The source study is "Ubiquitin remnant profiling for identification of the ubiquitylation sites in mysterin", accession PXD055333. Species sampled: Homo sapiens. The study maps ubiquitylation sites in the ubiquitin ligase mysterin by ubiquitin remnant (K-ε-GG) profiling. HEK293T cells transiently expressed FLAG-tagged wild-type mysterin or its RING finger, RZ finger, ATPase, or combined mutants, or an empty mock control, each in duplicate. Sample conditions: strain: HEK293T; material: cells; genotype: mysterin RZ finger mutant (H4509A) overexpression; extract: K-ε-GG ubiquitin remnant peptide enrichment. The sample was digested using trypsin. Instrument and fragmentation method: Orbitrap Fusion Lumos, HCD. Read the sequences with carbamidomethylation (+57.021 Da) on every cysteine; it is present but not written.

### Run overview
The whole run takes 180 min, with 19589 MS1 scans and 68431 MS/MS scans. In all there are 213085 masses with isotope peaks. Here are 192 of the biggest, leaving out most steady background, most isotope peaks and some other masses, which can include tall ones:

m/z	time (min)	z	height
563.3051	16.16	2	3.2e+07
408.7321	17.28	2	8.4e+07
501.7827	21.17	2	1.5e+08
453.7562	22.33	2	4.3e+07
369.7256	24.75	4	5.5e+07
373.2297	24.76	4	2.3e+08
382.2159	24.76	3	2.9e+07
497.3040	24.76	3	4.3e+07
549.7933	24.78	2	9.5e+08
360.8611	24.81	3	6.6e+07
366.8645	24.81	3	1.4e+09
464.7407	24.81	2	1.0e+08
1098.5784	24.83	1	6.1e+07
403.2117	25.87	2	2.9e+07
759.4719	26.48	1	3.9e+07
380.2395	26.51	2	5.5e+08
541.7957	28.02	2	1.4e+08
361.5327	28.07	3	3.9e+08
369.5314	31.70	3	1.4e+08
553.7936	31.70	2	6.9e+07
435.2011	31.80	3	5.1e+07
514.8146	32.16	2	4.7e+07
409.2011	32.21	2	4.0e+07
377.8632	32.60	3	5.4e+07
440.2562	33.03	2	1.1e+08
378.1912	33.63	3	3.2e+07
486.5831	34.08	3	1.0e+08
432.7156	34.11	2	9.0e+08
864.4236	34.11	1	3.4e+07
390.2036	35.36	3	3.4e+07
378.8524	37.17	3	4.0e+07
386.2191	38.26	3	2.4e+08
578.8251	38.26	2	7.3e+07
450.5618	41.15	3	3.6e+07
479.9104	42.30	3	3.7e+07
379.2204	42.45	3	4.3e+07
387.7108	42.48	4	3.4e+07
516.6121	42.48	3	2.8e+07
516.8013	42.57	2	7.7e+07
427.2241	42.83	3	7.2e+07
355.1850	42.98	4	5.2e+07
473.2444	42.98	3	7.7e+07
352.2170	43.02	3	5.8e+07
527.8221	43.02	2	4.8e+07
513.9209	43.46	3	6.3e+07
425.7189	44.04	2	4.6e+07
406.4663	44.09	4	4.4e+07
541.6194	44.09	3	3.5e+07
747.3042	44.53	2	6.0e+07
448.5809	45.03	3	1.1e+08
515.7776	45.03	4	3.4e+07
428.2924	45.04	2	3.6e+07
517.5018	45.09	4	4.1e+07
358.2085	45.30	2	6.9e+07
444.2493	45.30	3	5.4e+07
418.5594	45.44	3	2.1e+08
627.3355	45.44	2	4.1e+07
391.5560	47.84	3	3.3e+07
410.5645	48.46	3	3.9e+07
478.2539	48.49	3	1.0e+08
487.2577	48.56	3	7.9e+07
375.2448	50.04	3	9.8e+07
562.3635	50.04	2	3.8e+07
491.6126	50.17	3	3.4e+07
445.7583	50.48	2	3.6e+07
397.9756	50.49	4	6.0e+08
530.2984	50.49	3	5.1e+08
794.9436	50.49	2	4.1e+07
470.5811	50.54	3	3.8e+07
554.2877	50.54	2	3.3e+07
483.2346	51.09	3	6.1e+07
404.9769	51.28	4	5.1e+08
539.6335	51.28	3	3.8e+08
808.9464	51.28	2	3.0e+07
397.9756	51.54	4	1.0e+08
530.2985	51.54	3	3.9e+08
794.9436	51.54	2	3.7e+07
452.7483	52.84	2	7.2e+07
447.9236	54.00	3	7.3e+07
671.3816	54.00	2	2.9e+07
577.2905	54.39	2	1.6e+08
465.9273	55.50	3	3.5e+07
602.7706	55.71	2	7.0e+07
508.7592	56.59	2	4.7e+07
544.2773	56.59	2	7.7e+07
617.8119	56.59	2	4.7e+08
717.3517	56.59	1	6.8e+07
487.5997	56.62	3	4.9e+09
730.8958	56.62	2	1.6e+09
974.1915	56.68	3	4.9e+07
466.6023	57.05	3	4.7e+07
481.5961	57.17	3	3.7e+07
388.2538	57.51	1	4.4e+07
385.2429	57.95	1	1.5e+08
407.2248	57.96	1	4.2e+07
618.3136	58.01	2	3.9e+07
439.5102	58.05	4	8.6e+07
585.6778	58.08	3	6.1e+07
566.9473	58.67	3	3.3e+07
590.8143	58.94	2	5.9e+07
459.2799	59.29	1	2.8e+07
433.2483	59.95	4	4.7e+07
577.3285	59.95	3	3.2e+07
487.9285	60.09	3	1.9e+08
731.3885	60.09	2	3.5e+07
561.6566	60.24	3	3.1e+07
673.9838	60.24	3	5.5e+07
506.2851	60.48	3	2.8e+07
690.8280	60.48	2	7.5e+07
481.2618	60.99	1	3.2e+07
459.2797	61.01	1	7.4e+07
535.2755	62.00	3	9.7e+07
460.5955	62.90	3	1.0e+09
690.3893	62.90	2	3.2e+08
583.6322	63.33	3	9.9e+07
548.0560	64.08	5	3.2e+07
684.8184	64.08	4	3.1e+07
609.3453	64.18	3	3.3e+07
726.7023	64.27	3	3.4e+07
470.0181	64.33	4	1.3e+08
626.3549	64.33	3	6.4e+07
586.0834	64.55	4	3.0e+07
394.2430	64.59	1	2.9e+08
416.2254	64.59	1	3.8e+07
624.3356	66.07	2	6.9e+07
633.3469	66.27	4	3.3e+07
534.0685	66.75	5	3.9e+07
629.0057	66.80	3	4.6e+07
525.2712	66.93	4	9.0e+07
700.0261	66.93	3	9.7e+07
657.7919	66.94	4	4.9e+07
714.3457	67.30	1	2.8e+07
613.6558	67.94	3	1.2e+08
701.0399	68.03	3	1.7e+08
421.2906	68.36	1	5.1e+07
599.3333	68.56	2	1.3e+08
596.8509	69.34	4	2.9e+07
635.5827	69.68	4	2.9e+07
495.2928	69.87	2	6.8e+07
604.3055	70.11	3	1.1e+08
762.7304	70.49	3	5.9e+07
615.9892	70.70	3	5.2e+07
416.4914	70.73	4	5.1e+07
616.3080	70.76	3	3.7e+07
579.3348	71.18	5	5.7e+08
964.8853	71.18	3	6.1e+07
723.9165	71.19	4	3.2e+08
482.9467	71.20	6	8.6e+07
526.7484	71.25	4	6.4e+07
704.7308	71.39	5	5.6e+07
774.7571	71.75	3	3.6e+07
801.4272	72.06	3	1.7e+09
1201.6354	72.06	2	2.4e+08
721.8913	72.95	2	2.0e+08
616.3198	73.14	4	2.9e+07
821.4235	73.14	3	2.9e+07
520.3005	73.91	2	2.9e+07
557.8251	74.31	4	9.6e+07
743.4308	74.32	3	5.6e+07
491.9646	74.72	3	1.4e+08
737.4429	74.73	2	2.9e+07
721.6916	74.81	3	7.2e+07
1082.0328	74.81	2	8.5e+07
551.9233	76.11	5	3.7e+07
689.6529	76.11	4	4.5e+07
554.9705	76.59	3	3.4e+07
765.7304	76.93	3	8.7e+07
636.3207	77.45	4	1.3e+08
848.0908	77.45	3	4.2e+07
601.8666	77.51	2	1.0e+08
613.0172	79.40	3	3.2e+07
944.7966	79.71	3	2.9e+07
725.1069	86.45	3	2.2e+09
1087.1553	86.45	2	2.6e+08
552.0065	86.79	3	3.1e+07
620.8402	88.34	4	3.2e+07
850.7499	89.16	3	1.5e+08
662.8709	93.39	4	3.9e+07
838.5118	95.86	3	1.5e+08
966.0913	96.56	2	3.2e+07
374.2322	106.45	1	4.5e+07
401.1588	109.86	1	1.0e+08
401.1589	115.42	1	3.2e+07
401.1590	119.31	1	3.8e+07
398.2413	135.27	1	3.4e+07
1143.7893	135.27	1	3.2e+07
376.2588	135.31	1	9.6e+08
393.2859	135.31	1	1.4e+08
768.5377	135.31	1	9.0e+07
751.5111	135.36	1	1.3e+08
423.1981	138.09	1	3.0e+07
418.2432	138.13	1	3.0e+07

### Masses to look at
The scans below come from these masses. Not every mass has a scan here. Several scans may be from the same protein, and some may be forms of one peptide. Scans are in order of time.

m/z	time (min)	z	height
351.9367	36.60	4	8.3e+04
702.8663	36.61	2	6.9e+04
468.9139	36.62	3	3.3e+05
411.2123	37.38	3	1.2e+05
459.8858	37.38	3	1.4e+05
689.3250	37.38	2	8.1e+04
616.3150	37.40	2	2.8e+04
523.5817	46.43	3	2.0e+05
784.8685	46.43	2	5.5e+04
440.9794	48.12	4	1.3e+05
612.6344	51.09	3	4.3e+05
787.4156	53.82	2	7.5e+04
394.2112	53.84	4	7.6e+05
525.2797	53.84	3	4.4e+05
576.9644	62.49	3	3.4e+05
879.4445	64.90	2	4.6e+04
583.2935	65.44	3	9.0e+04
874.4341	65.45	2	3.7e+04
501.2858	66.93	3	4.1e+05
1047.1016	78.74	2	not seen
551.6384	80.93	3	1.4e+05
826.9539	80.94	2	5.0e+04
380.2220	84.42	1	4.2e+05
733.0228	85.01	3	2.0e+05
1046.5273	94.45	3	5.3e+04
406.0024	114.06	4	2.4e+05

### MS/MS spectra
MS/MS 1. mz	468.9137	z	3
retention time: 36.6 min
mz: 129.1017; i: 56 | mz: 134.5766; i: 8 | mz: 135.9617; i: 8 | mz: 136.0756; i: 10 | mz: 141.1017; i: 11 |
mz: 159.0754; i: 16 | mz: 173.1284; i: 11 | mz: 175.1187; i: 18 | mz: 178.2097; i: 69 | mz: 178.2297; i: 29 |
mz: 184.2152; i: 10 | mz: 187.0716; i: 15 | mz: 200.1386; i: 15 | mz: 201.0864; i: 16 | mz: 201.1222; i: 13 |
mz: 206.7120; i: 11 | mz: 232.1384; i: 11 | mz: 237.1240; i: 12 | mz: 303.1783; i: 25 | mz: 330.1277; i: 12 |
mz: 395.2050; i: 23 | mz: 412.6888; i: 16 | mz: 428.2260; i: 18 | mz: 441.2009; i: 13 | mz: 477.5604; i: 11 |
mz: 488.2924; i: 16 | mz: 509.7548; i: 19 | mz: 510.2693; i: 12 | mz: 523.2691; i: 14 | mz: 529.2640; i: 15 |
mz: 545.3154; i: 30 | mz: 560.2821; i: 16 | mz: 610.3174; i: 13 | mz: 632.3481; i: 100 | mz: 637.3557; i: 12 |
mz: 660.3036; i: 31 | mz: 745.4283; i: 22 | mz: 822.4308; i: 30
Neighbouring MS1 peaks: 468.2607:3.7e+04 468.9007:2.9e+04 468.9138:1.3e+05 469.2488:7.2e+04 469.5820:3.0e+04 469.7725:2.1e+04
Assignment: AKAEEMLSK(gg)QR (confident)
Protein: Growth factor receptor-bound protein 2 (GRB2, P62993)
Assignments: 632.3481 y4 | 660.3036 b6 | 545.3154 y3 | 303.1783 y2 | 745.4283 y5 | 175.1187 y1 | 200.1386 b2 | 529.2640 b5 | 330.1277 int. AEE

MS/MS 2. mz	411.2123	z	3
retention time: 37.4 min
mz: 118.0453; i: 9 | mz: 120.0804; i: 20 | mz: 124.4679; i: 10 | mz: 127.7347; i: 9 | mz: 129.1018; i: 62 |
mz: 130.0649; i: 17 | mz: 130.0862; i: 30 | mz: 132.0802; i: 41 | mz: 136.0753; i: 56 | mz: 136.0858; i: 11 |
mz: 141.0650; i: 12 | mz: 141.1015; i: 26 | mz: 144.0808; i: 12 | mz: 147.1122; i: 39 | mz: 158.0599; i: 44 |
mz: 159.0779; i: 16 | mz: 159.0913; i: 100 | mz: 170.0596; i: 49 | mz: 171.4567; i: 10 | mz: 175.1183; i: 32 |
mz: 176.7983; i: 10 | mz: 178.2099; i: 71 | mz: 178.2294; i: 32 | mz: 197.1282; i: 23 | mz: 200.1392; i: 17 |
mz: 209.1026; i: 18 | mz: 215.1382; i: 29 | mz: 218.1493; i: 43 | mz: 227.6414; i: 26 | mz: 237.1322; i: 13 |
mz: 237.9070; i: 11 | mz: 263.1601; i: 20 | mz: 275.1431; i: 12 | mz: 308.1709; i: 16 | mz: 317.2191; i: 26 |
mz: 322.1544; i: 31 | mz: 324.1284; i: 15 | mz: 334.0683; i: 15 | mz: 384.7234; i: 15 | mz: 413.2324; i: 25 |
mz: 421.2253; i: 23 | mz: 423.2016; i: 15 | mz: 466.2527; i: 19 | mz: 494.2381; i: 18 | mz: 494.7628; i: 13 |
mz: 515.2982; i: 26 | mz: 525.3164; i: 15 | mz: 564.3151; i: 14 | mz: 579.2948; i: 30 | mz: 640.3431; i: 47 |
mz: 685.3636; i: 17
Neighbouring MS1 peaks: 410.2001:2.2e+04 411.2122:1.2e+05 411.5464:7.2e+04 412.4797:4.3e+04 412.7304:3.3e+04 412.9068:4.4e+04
Assignment: WYK(gg)DAHVAK (confident)
Protein: eIF5-mimic protein 2 (BZW1, Q7L1Q6)
Assignments: 159.0913 W immonium | 129.1018 y1-H2O | 136.0753 Y immonium | 640.3431 y6 | 218.1493 y2 | 147.1122 y1 | 322.1544 a2 | 130.0862 y1-NH3 | 227.6414 y4²⁺ | 317.2191 y3 | 263.1601 y5²⁺ | 200.1392 y2-H2O | 308.1709 int. AHV | 324.1284 int. DAH | 525.3164 y5

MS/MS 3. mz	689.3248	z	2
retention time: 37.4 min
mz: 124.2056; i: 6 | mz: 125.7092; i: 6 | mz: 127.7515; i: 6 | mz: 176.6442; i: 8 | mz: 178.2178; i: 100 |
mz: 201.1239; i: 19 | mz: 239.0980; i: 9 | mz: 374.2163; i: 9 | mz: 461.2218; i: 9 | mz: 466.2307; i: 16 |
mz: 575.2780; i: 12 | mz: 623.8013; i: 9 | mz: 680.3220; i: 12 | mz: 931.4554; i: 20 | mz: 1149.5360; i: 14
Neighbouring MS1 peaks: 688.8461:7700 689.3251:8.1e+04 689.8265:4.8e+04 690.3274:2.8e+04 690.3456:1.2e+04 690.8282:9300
Assignment: EVSMK(gg)AEDAQR (fairly confident)
Protein: Protein XRP2 (RP2, O75695)
Assignments: 931.4554 y7 | 201.1239 a2 | 466.2307 y7²⁺ | 1149.5360 y9 | 575.2780 y9²⁺ | 680.3220 prec-H2O²⁺ | 374.2163 y3 | 461.2218 int. SMK(gg)

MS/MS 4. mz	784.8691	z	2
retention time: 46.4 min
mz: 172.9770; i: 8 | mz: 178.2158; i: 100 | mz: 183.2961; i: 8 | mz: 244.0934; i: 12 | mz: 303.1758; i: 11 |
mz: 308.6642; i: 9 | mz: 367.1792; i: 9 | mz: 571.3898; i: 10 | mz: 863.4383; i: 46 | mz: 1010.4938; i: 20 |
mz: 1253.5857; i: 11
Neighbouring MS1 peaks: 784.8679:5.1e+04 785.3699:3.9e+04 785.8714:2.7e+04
Assignment: DSLDQFSSSGK(gg)GAR (fairly confident)
Protein: Pleckstrin homology domain-containing family H member 3 (PLEKHH3, Q7Z736)
Assignments: 863.4383 y8 | 1010.4938 y9 | 1253.5857 y11 | 303.1758 y3

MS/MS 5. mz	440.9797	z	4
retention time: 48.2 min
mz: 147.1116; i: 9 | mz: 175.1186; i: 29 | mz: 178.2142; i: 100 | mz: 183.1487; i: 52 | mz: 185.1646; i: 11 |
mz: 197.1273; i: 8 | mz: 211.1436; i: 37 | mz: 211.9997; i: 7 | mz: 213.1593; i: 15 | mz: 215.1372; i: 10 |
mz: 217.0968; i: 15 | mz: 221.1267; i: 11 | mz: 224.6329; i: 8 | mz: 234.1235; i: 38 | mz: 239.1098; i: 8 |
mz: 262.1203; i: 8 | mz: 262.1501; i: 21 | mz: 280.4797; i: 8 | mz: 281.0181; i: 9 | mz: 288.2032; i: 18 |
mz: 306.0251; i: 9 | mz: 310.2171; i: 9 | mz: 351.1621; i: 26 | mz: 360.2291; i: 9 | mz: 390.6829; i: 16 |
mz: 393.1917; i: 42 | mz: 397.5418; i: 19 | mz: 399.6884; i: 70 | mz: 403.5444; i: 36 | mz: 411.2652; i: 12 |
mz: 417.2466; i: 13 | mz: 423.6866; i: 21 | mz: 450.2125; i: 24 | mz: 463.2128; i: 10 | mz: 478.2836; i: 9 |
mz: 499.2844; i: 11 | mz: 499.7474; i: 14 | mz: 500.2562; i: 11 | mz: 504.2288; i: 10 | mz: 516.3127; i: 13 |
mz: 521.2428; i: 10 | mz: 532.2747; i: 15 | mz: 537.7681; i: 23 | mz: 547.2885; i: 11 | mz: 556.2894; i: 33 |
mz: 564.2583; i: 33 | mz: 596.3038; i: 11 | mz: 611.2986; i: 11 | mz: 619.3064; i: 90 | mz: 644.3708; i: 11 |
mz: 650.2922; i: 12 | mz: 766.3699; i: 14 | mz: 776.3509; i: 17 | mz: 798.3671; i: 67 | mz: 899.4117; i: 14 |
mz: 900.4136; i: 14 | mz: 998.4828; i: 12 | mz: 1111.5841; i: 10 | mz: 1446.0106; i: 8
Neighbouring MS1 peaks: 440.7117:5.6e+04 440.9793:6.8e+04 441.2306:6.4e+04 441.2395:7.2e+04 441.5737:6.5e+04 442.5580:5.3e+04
Assignment: KELQK(gg)ELQEQMSR (tentative); else K(gg)ELQKELQEQMSR (doubtful)
Protein: eIF5-mimic protein 2 (BZW1, Q7L1Q6)
Assignments for the leading candidate: 393.1917 y3 | 175.1186 y1 | 262.1501 y2 | 650.2922 y5 | 499.2844 b4 | 504.2288 y4-NH3 | 521.2428 y4
Apparently also in the isolation window: LPLVTPHTQCR (3+, m/z 441.24): 211.1436 b2 | 564.2583 y4 | 798.3671 y6 | 899.4117 y7 | 998.4828 y8

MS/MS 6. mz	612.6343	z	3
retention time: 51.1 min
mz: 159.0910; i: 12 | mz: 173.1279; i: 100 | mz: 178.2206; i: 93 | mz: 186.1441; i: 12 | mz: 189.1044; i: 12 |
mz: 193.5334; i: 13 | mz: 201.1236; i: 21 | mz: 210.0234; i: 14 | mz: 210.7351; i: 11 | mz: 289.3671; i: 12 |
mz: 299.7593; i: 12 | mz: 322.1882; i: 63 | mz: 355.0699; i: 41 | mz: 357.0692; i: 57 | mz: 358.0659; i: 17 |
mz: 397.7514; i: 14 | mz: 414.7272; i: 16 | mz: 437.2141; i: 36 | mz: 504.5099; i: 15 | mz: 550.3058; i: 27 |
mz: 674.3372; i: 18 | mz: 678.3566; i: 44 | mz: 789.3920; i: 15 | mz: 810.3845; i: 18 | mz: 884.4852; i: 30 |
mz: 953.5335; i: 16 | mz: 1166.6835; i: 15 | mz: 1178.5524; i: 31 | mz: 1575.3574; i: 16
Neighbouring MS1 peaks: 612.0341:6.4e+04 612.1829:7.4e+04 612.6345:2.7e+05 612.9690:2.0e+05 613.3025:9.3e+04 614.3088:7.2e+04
Assignment: SLQSK(gg)DEQQQLDFR (fairly confident)
Protein: Inactive tyrosine-protein kinase 7 (PTK7, Q13308)
Assignments: 173.1279 a2 | 322.1882 y2 | 678.3566 y5 | 437.2141 y3 | 1178.5524 y9 | 550.3058 y4 | 201.1236 b2 | 789.3920 y6-NH3

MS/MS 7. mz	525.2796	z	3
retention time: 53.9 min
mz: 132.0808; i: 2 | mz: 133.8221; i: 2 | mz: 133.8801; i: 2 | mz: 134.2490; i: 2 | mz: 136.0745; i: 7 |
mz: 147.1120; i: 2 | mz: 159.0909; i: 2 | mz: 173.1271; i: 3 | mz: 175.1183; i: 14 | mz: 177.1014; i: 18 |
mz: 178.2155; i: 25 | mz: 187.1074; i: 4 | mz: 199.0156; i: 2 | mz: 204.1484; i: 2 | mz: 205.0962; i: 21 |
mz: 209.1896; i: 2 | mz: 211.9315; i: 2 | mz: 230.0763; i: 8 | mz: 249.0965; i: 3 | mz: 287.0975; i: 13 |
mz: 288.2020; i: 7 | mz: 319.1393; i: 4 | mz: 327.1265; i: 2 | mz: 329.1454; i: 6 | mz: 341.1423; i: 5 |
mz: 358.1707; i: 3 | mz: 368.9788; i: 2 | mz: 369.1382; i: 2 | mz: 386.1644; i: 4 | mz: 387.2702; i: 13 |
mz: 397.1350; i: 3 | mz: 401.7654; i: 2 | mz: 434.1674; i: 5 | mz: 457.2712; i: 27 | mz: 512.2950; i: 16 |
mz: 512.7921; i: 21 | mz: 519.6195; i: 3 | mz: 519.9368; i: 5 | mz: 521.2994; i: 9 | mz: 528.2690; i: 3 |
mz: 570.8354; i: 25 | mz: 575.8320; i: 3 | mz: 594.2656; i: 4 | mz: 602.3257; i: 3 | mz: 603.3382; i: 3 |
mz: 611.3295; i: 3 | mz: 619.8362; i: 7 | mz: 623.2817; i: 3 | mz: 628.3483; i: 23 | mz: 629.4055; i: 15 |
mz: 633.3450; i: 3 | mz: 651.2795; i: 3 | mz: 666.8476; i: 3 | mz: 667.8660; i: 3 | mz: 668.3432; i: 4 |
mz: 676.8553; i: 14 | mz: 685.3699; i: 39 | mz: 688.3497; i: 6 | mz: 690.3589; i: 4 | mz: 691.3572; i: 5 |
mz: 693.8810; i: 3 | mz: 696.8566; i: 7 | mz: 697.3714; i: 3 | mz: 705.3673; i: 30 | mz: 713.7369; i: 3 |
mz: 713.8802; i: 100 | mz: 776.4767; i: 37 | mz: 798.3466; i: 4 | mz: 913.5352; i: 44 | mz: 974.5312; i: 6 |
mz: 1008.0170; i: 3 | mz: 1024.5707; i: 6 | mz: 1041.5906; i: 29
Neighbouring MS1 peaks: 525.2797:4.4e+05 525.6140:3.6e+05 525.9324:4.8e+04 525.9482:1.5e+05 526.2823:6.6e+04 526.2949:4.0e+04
Assignment: FGNDVQHFK(gg)VLR (confident)
Protein: Growth factor receptor-bound protein 2 (GRB2, P62993)
Assignments: 713.8802 y11²⁺ | 913.5352 y6 | 685.3699 y10²⁺ | 776.4767 y5 | 705.3673 y11-NH3²⁺ | 1041.5906 y7 | 457.2712 y6²⁺ | 570.8354 y8²⁺ | 628.3483 y9²⁺ | 205.0962 b2 | 512.7921 y7-NH3²⁺ | 177.1014 a2 | 629.4055 y4 | 676.8553 y10-NH3²⁺ | 175.1183 y1 | 287.0975 int. GND | 387.2702 y3 | 521.2994 y7²⁺ | 230.0763 int. ND | 288.2020 y2 | 619.8362 y9-NH3²⁺ | 329.1454 int. NDV | 1024.5707 y7-NH3 | 691.3572 b11-H2O²⁺ | 434.1674 b4 | 319.1393 b3 | 798.3466 b7 | 386.1644 int. GNDV

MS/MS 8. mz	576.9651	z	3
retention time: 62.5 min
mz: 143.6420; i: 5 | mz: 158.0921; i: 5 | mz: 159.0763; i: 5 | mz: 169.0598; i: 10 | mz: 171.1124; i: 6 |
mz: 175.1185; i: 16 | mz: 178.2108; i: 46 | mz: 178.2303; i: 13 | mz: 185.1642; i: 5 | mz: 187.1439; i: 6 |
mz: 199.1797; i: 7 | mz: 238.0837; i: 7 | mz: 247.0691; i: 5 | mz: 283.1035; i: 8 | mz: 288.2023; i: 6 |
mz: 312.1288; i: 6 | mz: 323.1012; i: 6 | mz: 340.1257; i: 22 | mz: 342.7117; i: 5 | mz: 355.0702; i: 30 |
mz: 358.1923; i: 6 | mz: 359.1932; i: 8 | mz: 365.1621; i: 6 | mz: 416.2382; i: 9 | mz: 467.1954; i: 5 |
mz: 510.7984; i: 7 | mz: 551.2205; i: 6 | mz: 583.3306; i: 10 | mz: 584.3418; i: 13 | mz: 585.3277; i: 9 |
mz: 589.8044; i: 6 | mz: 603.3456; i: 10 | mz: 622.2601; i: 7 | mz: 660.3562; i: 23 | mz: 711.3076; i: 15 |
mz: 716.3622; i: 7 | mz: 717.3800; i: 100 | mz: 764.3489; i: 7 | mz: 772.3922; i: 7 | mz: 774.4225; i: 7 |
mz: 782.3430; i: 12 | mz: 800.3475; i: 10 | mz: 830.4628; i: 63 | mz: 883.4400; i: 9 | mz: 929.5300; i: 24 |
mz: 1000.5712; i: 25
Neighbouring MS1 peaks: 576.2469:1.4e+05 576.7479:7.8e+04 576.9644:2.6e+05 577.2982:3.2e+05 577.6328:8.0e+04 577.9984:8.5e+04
Assignment: EGGGGAGTAAAVLGGWK(gg)R (fairly confident)
Protein: Pleckstrin homology domain-containing family H member 3 (PLEKHH3, Q7Z736)
Assignments: 717.3800 y5 | 830.4628 y6 | 1000.5712 y8 | 929.5300 y7 | 660.3562 y4 | 340.1257 b5-H2O | 175.1185 y1 | 711.3076 b10-H2O | 782.3430 b11-H2O | 800.3475 b11 | 169.0598 b2-H2O | 585.3277 y3-H2O | 359.1932 y5²⁺ | 283.1035 b4-H2O | 171.1124 int. AV | 158.0921 y1-NH3 | 159.0763 a2

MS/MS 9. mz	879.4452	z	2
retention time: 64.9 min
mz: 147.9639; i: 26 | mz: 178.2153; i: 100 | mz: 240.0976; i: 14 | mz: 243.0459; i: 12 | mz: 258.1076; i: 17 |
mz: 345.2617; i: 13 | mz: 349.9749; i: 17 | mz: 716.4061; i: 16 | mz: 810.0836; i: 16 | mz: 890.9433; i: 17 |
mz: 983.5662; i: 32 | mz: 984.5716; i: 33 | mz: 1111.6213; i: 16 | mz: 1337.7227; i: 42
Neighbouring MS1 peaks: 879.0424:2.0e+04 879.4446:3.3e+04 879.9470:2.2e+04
Assignment: (ac)-AGSYPEGAPAVLADK(gg)R (fairly confident)
Protein: tRNA N(3)-cytidine methyltransferase METTL2A (METTL2A, Q96IZ6)
Assignments: 1337.7227 y12 | 984.5716 y8 M+1 | 983.5662 y8 | 258.1076 b3 | 1111.6213 y10 | 716.4061 y5 | 240.0976 b3-H2O

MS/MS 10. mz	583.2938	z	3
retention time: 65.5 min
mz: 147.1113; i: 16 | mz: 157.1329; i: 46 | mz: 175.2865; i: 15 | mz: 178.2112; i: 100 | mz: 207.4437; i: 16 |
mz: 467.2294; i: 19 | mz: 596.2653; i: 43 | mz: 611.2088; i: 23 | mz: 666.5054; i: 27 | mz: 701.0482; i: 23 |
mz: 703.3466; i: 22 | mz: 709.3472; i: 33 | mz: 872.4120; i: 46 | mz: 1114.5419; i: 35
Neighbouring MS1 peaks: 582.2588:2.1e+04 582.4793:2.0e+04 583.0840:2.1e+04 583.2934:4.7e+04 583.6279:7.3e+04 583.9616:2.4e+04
Assignment: ALASSGFK(gg)YLEYER (fairly confident)
Protein: Interferon regulatory factor 2-binding protein 1 (IRF2BP1, Q8IU81)
Assignments: 157.1329 a2 | 872.4120 y6 | 596.2653 y4 | 1114.5419 y7 | 709.3472 y5 | 703.3466 y10²⁺ | 467.2294 y3

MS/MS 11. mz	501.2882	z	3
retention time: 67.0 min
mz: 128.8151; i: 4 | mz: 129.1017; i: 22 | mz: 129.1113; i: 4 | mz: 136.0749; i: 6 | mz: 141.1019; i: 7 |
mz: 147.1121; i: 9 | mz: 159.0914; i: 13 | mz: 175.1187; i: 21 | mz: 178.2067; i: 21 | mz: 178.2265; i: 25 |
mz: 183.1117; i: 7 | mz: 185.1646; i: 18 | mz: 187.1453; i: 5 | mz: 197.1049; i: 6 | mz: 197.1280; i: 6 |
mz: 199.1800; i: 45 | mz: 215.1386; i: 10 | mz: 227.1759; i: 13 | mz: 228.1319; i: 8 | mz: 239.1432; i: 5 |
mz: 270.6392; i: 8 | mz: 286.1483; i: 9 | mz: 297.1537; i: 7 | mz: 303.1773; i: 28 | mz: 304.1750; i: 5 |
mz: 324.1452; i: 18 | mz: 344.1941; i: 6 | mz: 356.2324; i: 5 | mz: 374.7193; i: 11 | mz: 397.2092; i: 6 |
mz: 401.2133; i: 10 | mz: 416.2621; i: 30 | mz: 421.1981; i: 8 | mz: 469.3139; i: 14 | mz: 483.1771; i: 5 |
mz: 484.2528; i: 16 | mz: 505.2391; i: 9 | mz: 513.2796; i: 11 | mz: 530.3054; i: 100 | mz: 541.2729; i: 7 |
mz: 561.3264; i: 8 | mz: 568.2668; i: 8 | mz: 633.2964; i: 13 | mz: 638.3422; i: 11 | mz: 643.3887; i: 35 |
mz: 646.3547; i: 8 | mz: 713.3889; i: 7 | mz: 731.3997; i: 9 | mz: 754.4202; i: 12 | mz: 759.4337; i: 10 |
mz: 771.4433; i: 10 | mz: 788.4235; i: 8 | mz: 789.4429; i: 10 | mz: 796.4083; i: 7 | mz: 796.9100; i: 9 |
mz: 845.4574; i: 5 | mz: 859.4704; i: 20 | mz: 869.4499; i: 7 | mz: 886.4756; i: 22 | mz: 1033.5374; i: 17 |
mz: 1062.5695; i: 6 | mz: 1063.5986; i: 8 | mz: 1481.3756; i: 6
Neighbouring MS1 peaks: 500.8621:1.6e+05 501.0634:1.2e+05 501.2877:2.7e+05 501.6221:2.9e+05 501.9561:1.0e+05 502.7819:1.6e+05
Assignment: LLK(gg)FDQLNIQR (confident)
Protein: Inositol polyphosphate 5-phosphatase OCRL (OCRL, Q01968)
Assignments: 530.3054 y4 | 199.1800 a2 | 643.3887 y5 | 416.2621 y3 | 303.1773 y2 | 886.4756 y7 | 175.1187 y1 | 859.4704 b6 | 1033.5374 y8 | 469.3139 b3 | 633.2964 int. K(gg)FDQ | 227.1759 b2 | 754.4202 y6-NH3 | 513.2796 y4-NH3 | 638.3422 y9²⁺ | 771.4433 y6 | 505.2391 int. K(gg)FD | 286.1483 y2-NH3 | 869.4499 y7-NH3 | 356.2324 int. LK(gg)

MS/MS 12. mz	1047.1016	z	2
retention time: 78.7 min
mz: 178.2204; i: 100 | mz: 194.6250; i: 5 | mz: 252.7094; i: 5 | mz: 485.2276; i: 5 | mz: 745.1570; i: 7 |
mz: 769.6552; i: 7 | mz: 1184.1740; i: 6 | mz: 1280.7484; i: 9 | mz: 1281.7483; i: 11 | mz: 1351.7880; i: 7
Assignment: EVIASK(gg)APLETPTQLLLR (tentative)
Protein: Pleckstrin homology domain-containing family H member 3 (PLEKHH3, Q7Z736), if the peptide is right
Assignments: 1281.7483 y11 M+1 | 1280.7484 y11 | 1351.7880 y12

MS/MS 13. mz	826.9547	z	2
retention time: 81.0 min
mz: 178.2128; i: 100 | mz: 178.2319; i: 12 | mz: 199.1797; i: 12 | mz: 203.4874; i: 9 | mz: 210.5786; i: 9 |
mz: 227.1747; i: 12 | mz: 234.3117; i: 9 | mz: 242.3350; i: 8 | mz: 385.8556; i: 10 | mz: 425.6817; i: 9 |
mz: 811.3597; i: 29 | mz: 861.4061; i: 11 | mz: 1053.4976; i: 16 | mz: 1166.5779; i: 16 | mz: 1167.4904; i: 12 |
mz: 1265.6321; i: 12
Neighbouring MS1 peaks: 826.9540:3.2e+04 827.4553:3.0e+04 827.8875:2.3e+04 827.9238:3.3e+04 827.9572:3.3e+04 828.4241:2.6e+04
Assignment: LLLFLK(gg)GFSESER (fairly confident)
Protein: eIF5-mimic protein 2 (BZW1, Q7L1Q6)
Assignments: 811.3597 y7 | 1053.4976 y8 | 1166.5779 y9 | 227.1747 b2 | 199.1797 a2

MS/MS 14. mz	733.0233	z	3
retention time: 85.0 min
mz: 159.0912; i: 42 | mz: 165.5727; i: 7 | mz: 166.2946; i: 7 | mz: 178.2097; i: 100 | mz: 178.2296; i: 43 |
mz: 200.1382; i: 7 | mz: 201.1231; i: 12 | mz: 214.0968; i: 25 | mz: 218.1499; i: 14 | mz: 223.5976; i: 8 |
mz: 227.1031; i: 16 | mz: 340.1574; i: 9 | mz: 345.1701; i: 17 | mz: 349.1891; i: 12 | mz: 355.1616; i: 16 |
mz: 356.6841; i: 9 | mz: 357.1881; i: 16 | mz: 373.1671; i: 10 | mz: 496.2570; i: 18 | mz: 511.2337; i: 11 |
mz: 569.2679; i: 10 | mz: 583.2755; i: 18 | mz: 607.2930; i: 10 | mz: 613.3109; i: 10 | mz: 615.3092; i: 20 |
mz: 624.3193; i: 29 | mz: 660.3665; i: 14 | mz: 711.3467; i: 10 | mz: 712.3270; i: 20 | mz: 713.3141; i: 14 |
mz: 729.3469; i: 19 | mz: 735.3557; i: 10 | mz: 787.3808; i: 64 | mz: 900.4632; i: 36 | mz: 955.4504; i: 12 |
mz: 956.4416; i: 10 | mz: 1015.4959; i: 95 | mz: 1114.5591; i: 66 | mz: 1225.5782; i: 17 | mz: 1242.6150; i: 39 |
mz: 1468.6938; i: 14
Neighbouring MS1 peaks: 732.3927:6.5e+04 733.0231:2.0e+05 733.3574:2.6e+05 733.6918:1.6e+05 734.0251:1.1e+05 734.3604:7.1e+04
Assignment: WWK(gg)NPEQVDLYQFMAK (confident)
Protein: Methionine--tRNA ligase, cytoplasmic (MARS1, P56192)
Assignments: 1015.4959 y8 | 1114.5591 y9 | 787.3808 y6 | 159.0912 W immonium | 1242.6150 y10 | 900.4632 y7 | 624.3193 y5 | 615.3092 b3 | 712.3270 b4-NH3 | 729.3469 b4 | 583.2755 b8-NH3²⁺ | 496.2570 y4 | 1225.5782 y10-NH3 | 345.1701 a2 | 355.1616 b2-H2O | 357.1881 int. K(gg)N | 227.1031 int. PE | 1468.6938 y12 | 218.1499 y2 | 201.1231 y2-NH3 | 955.4504 b6 | 349.1891 y3 | 711.3467 b4-H2O | 607.2930 y5-NH3 | 373.1671 b2 | 613.3109 y10-NH3²⁺ | 200.1382 y2-H2O

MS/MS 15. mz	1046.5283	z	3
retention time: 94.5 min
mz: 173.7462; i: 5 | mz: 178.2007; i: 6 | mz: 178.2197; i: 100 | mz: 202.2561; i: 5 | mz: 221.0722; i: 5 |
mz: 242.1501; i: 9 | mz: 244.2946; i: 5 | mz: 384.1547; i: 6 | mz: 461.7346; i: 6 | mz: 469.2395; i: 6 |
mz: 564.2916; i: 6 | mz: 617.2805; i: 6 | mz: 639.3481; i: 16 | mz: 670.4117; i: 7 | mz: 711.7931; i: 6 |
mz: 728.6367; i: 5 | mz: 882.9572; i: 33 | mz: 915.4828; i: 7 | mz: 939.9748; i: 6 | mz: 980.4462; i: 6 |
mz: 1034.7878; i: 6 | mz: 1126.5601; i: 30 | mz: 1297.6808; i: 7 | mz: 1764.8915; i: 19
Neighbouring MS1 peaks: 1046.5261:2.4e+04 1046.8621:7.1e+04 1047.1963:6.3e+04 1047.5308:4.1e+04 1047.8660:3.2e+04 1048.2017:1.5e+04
Assignment: LQSWEETWSLIPEK(gg)GLPEDDPDIVVK (tentative)
Protein: Pleckstrin homology domain-containing family H member 3 (PLEKHH3, Q7Z736), if the peptide is right
Assignments: 882.9572 y15²⁺ | 1126.5601 y10 | 1764.8915 y15 | 639.3481 int. PEK(gg)GL | 242.1501 b2 | 670.4117 y6 | 469.2395 int. PEK(gg)

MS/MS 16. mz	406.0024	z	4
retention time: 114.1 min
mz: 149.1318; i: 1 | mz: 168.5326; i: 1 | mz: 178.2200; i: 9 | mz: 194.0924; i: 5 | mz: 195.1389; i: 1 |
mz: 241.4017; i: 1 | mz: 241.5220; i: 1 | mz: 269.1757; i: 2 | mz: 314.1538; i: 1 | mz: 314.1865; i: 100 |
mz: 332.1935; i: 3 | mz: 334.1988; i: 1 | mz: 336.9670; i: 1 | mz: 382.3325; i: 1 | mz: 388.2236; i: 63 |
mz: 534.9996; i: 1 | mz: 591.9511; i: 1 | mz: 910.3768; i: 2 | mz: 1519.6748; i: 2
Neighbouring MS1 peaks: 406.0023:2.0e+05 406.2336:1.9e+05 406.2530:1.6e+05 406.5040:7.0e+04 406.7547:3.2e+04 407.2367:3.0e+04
Assignment: unknown

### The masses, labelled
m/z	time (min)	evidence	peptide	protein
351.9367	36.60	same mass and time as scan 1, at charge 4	AKAEEMLSK(gg)QR	GRB2
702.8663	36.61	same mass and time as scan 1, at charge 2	AKAEEMLSK(gg)QR	GRB2
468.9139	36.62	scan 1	AKAEEMLSK(gg)QR	GRB2
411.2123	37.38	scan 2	WYK(gg)DAHVAK	BZW1
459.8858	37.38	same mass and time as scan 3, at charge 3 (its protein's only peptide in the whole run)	EVSMK(gg)AEDAQR	RP2 (rests on one peptide)
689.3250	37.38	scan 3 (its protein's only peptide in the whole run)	EVSMK(gg)AEDAQR	RP2 (rests on one peptide)
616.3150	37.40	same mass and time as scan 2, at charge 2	WYK(gg)DAHVAK	BZW1
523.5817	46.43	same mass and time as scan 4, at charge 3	DSLDQFSSSGK(gg)GAR	PLEKHH3
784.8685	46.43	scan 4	DSLDQFSSSGK(gg)GAR	PLEKHH3
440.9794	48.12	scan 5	KELQK(gg)ELQEQMSR (site uncertain)	BZW1
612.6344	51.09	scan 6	SLQSK(gg)DEQQQLDFR	PTK7
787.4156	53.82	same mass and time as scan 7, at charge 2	FGNDVQHFK(gg)VLR	GRB2
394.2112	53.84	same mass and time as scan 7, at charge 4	FGNDVQHFK(gg)VLR	GRB2
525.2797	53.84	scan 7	FGNDVQHFK(gg)VLR	GRB2
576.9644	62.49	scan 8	EGGGGAGTAAAVLGGWK(gg)R	PLEKHH3
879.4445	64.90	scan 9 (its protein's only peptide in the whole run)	(ac)-AGSYPEGAPAVLADK(gg)R	METTL2A (rests on one peptide)
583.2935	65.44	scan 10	ALASSGFK(gg)YLEYER	IRF2BP1
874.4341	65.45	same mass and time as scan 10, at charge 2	ALASSGFK(gg)YLEYER	IRF2BP1
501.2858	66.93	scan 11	LLK(gg)FDQLNIQR	OCRL
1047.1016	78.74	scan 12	EVIASK(gg)APLETPTQLLLR (uncertain)	PLEKHH3, if the peptide is right
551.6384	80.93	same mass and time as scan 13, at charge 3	LLLFLK(gg)GFSESER	BZW1
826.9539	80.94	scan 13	LLLFLK(gg)GFSESER	BZW1
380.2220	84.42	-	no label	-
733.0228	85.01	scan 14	WWK(gg)NPEQVDLYQFMAK	MARS1
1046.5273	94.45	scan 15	LQSWEETWSLIPEK(gg)GLPEDDPDIVVK (uncertain)	PLEKHH3, if the peptide is right
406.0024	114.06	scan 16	no label	-

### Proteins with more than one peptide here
- Scans 1 and 7: 2 peptides of Growth factor receptor-bound protein 2 (GRB2, P62993). These scans cover residues 68-78 and 101-112 of its 217 residues.
- Scans 2, 5 and 13: 3 peptides of eIF5-mimic protein 2 (BZW1, Q7L1Q6). These scans cover residues 135-147, 255-267 and 380-388 of its 419 residues.
- Scans 4 and 8: 2 peptides of Pleckstrin homology domain-containing family H member 3 (PLEKHH3, Q7Z736). These scans cover residues 127-140 and 619-636 of its 793 residues. Scans 12 and 15 may belong here too.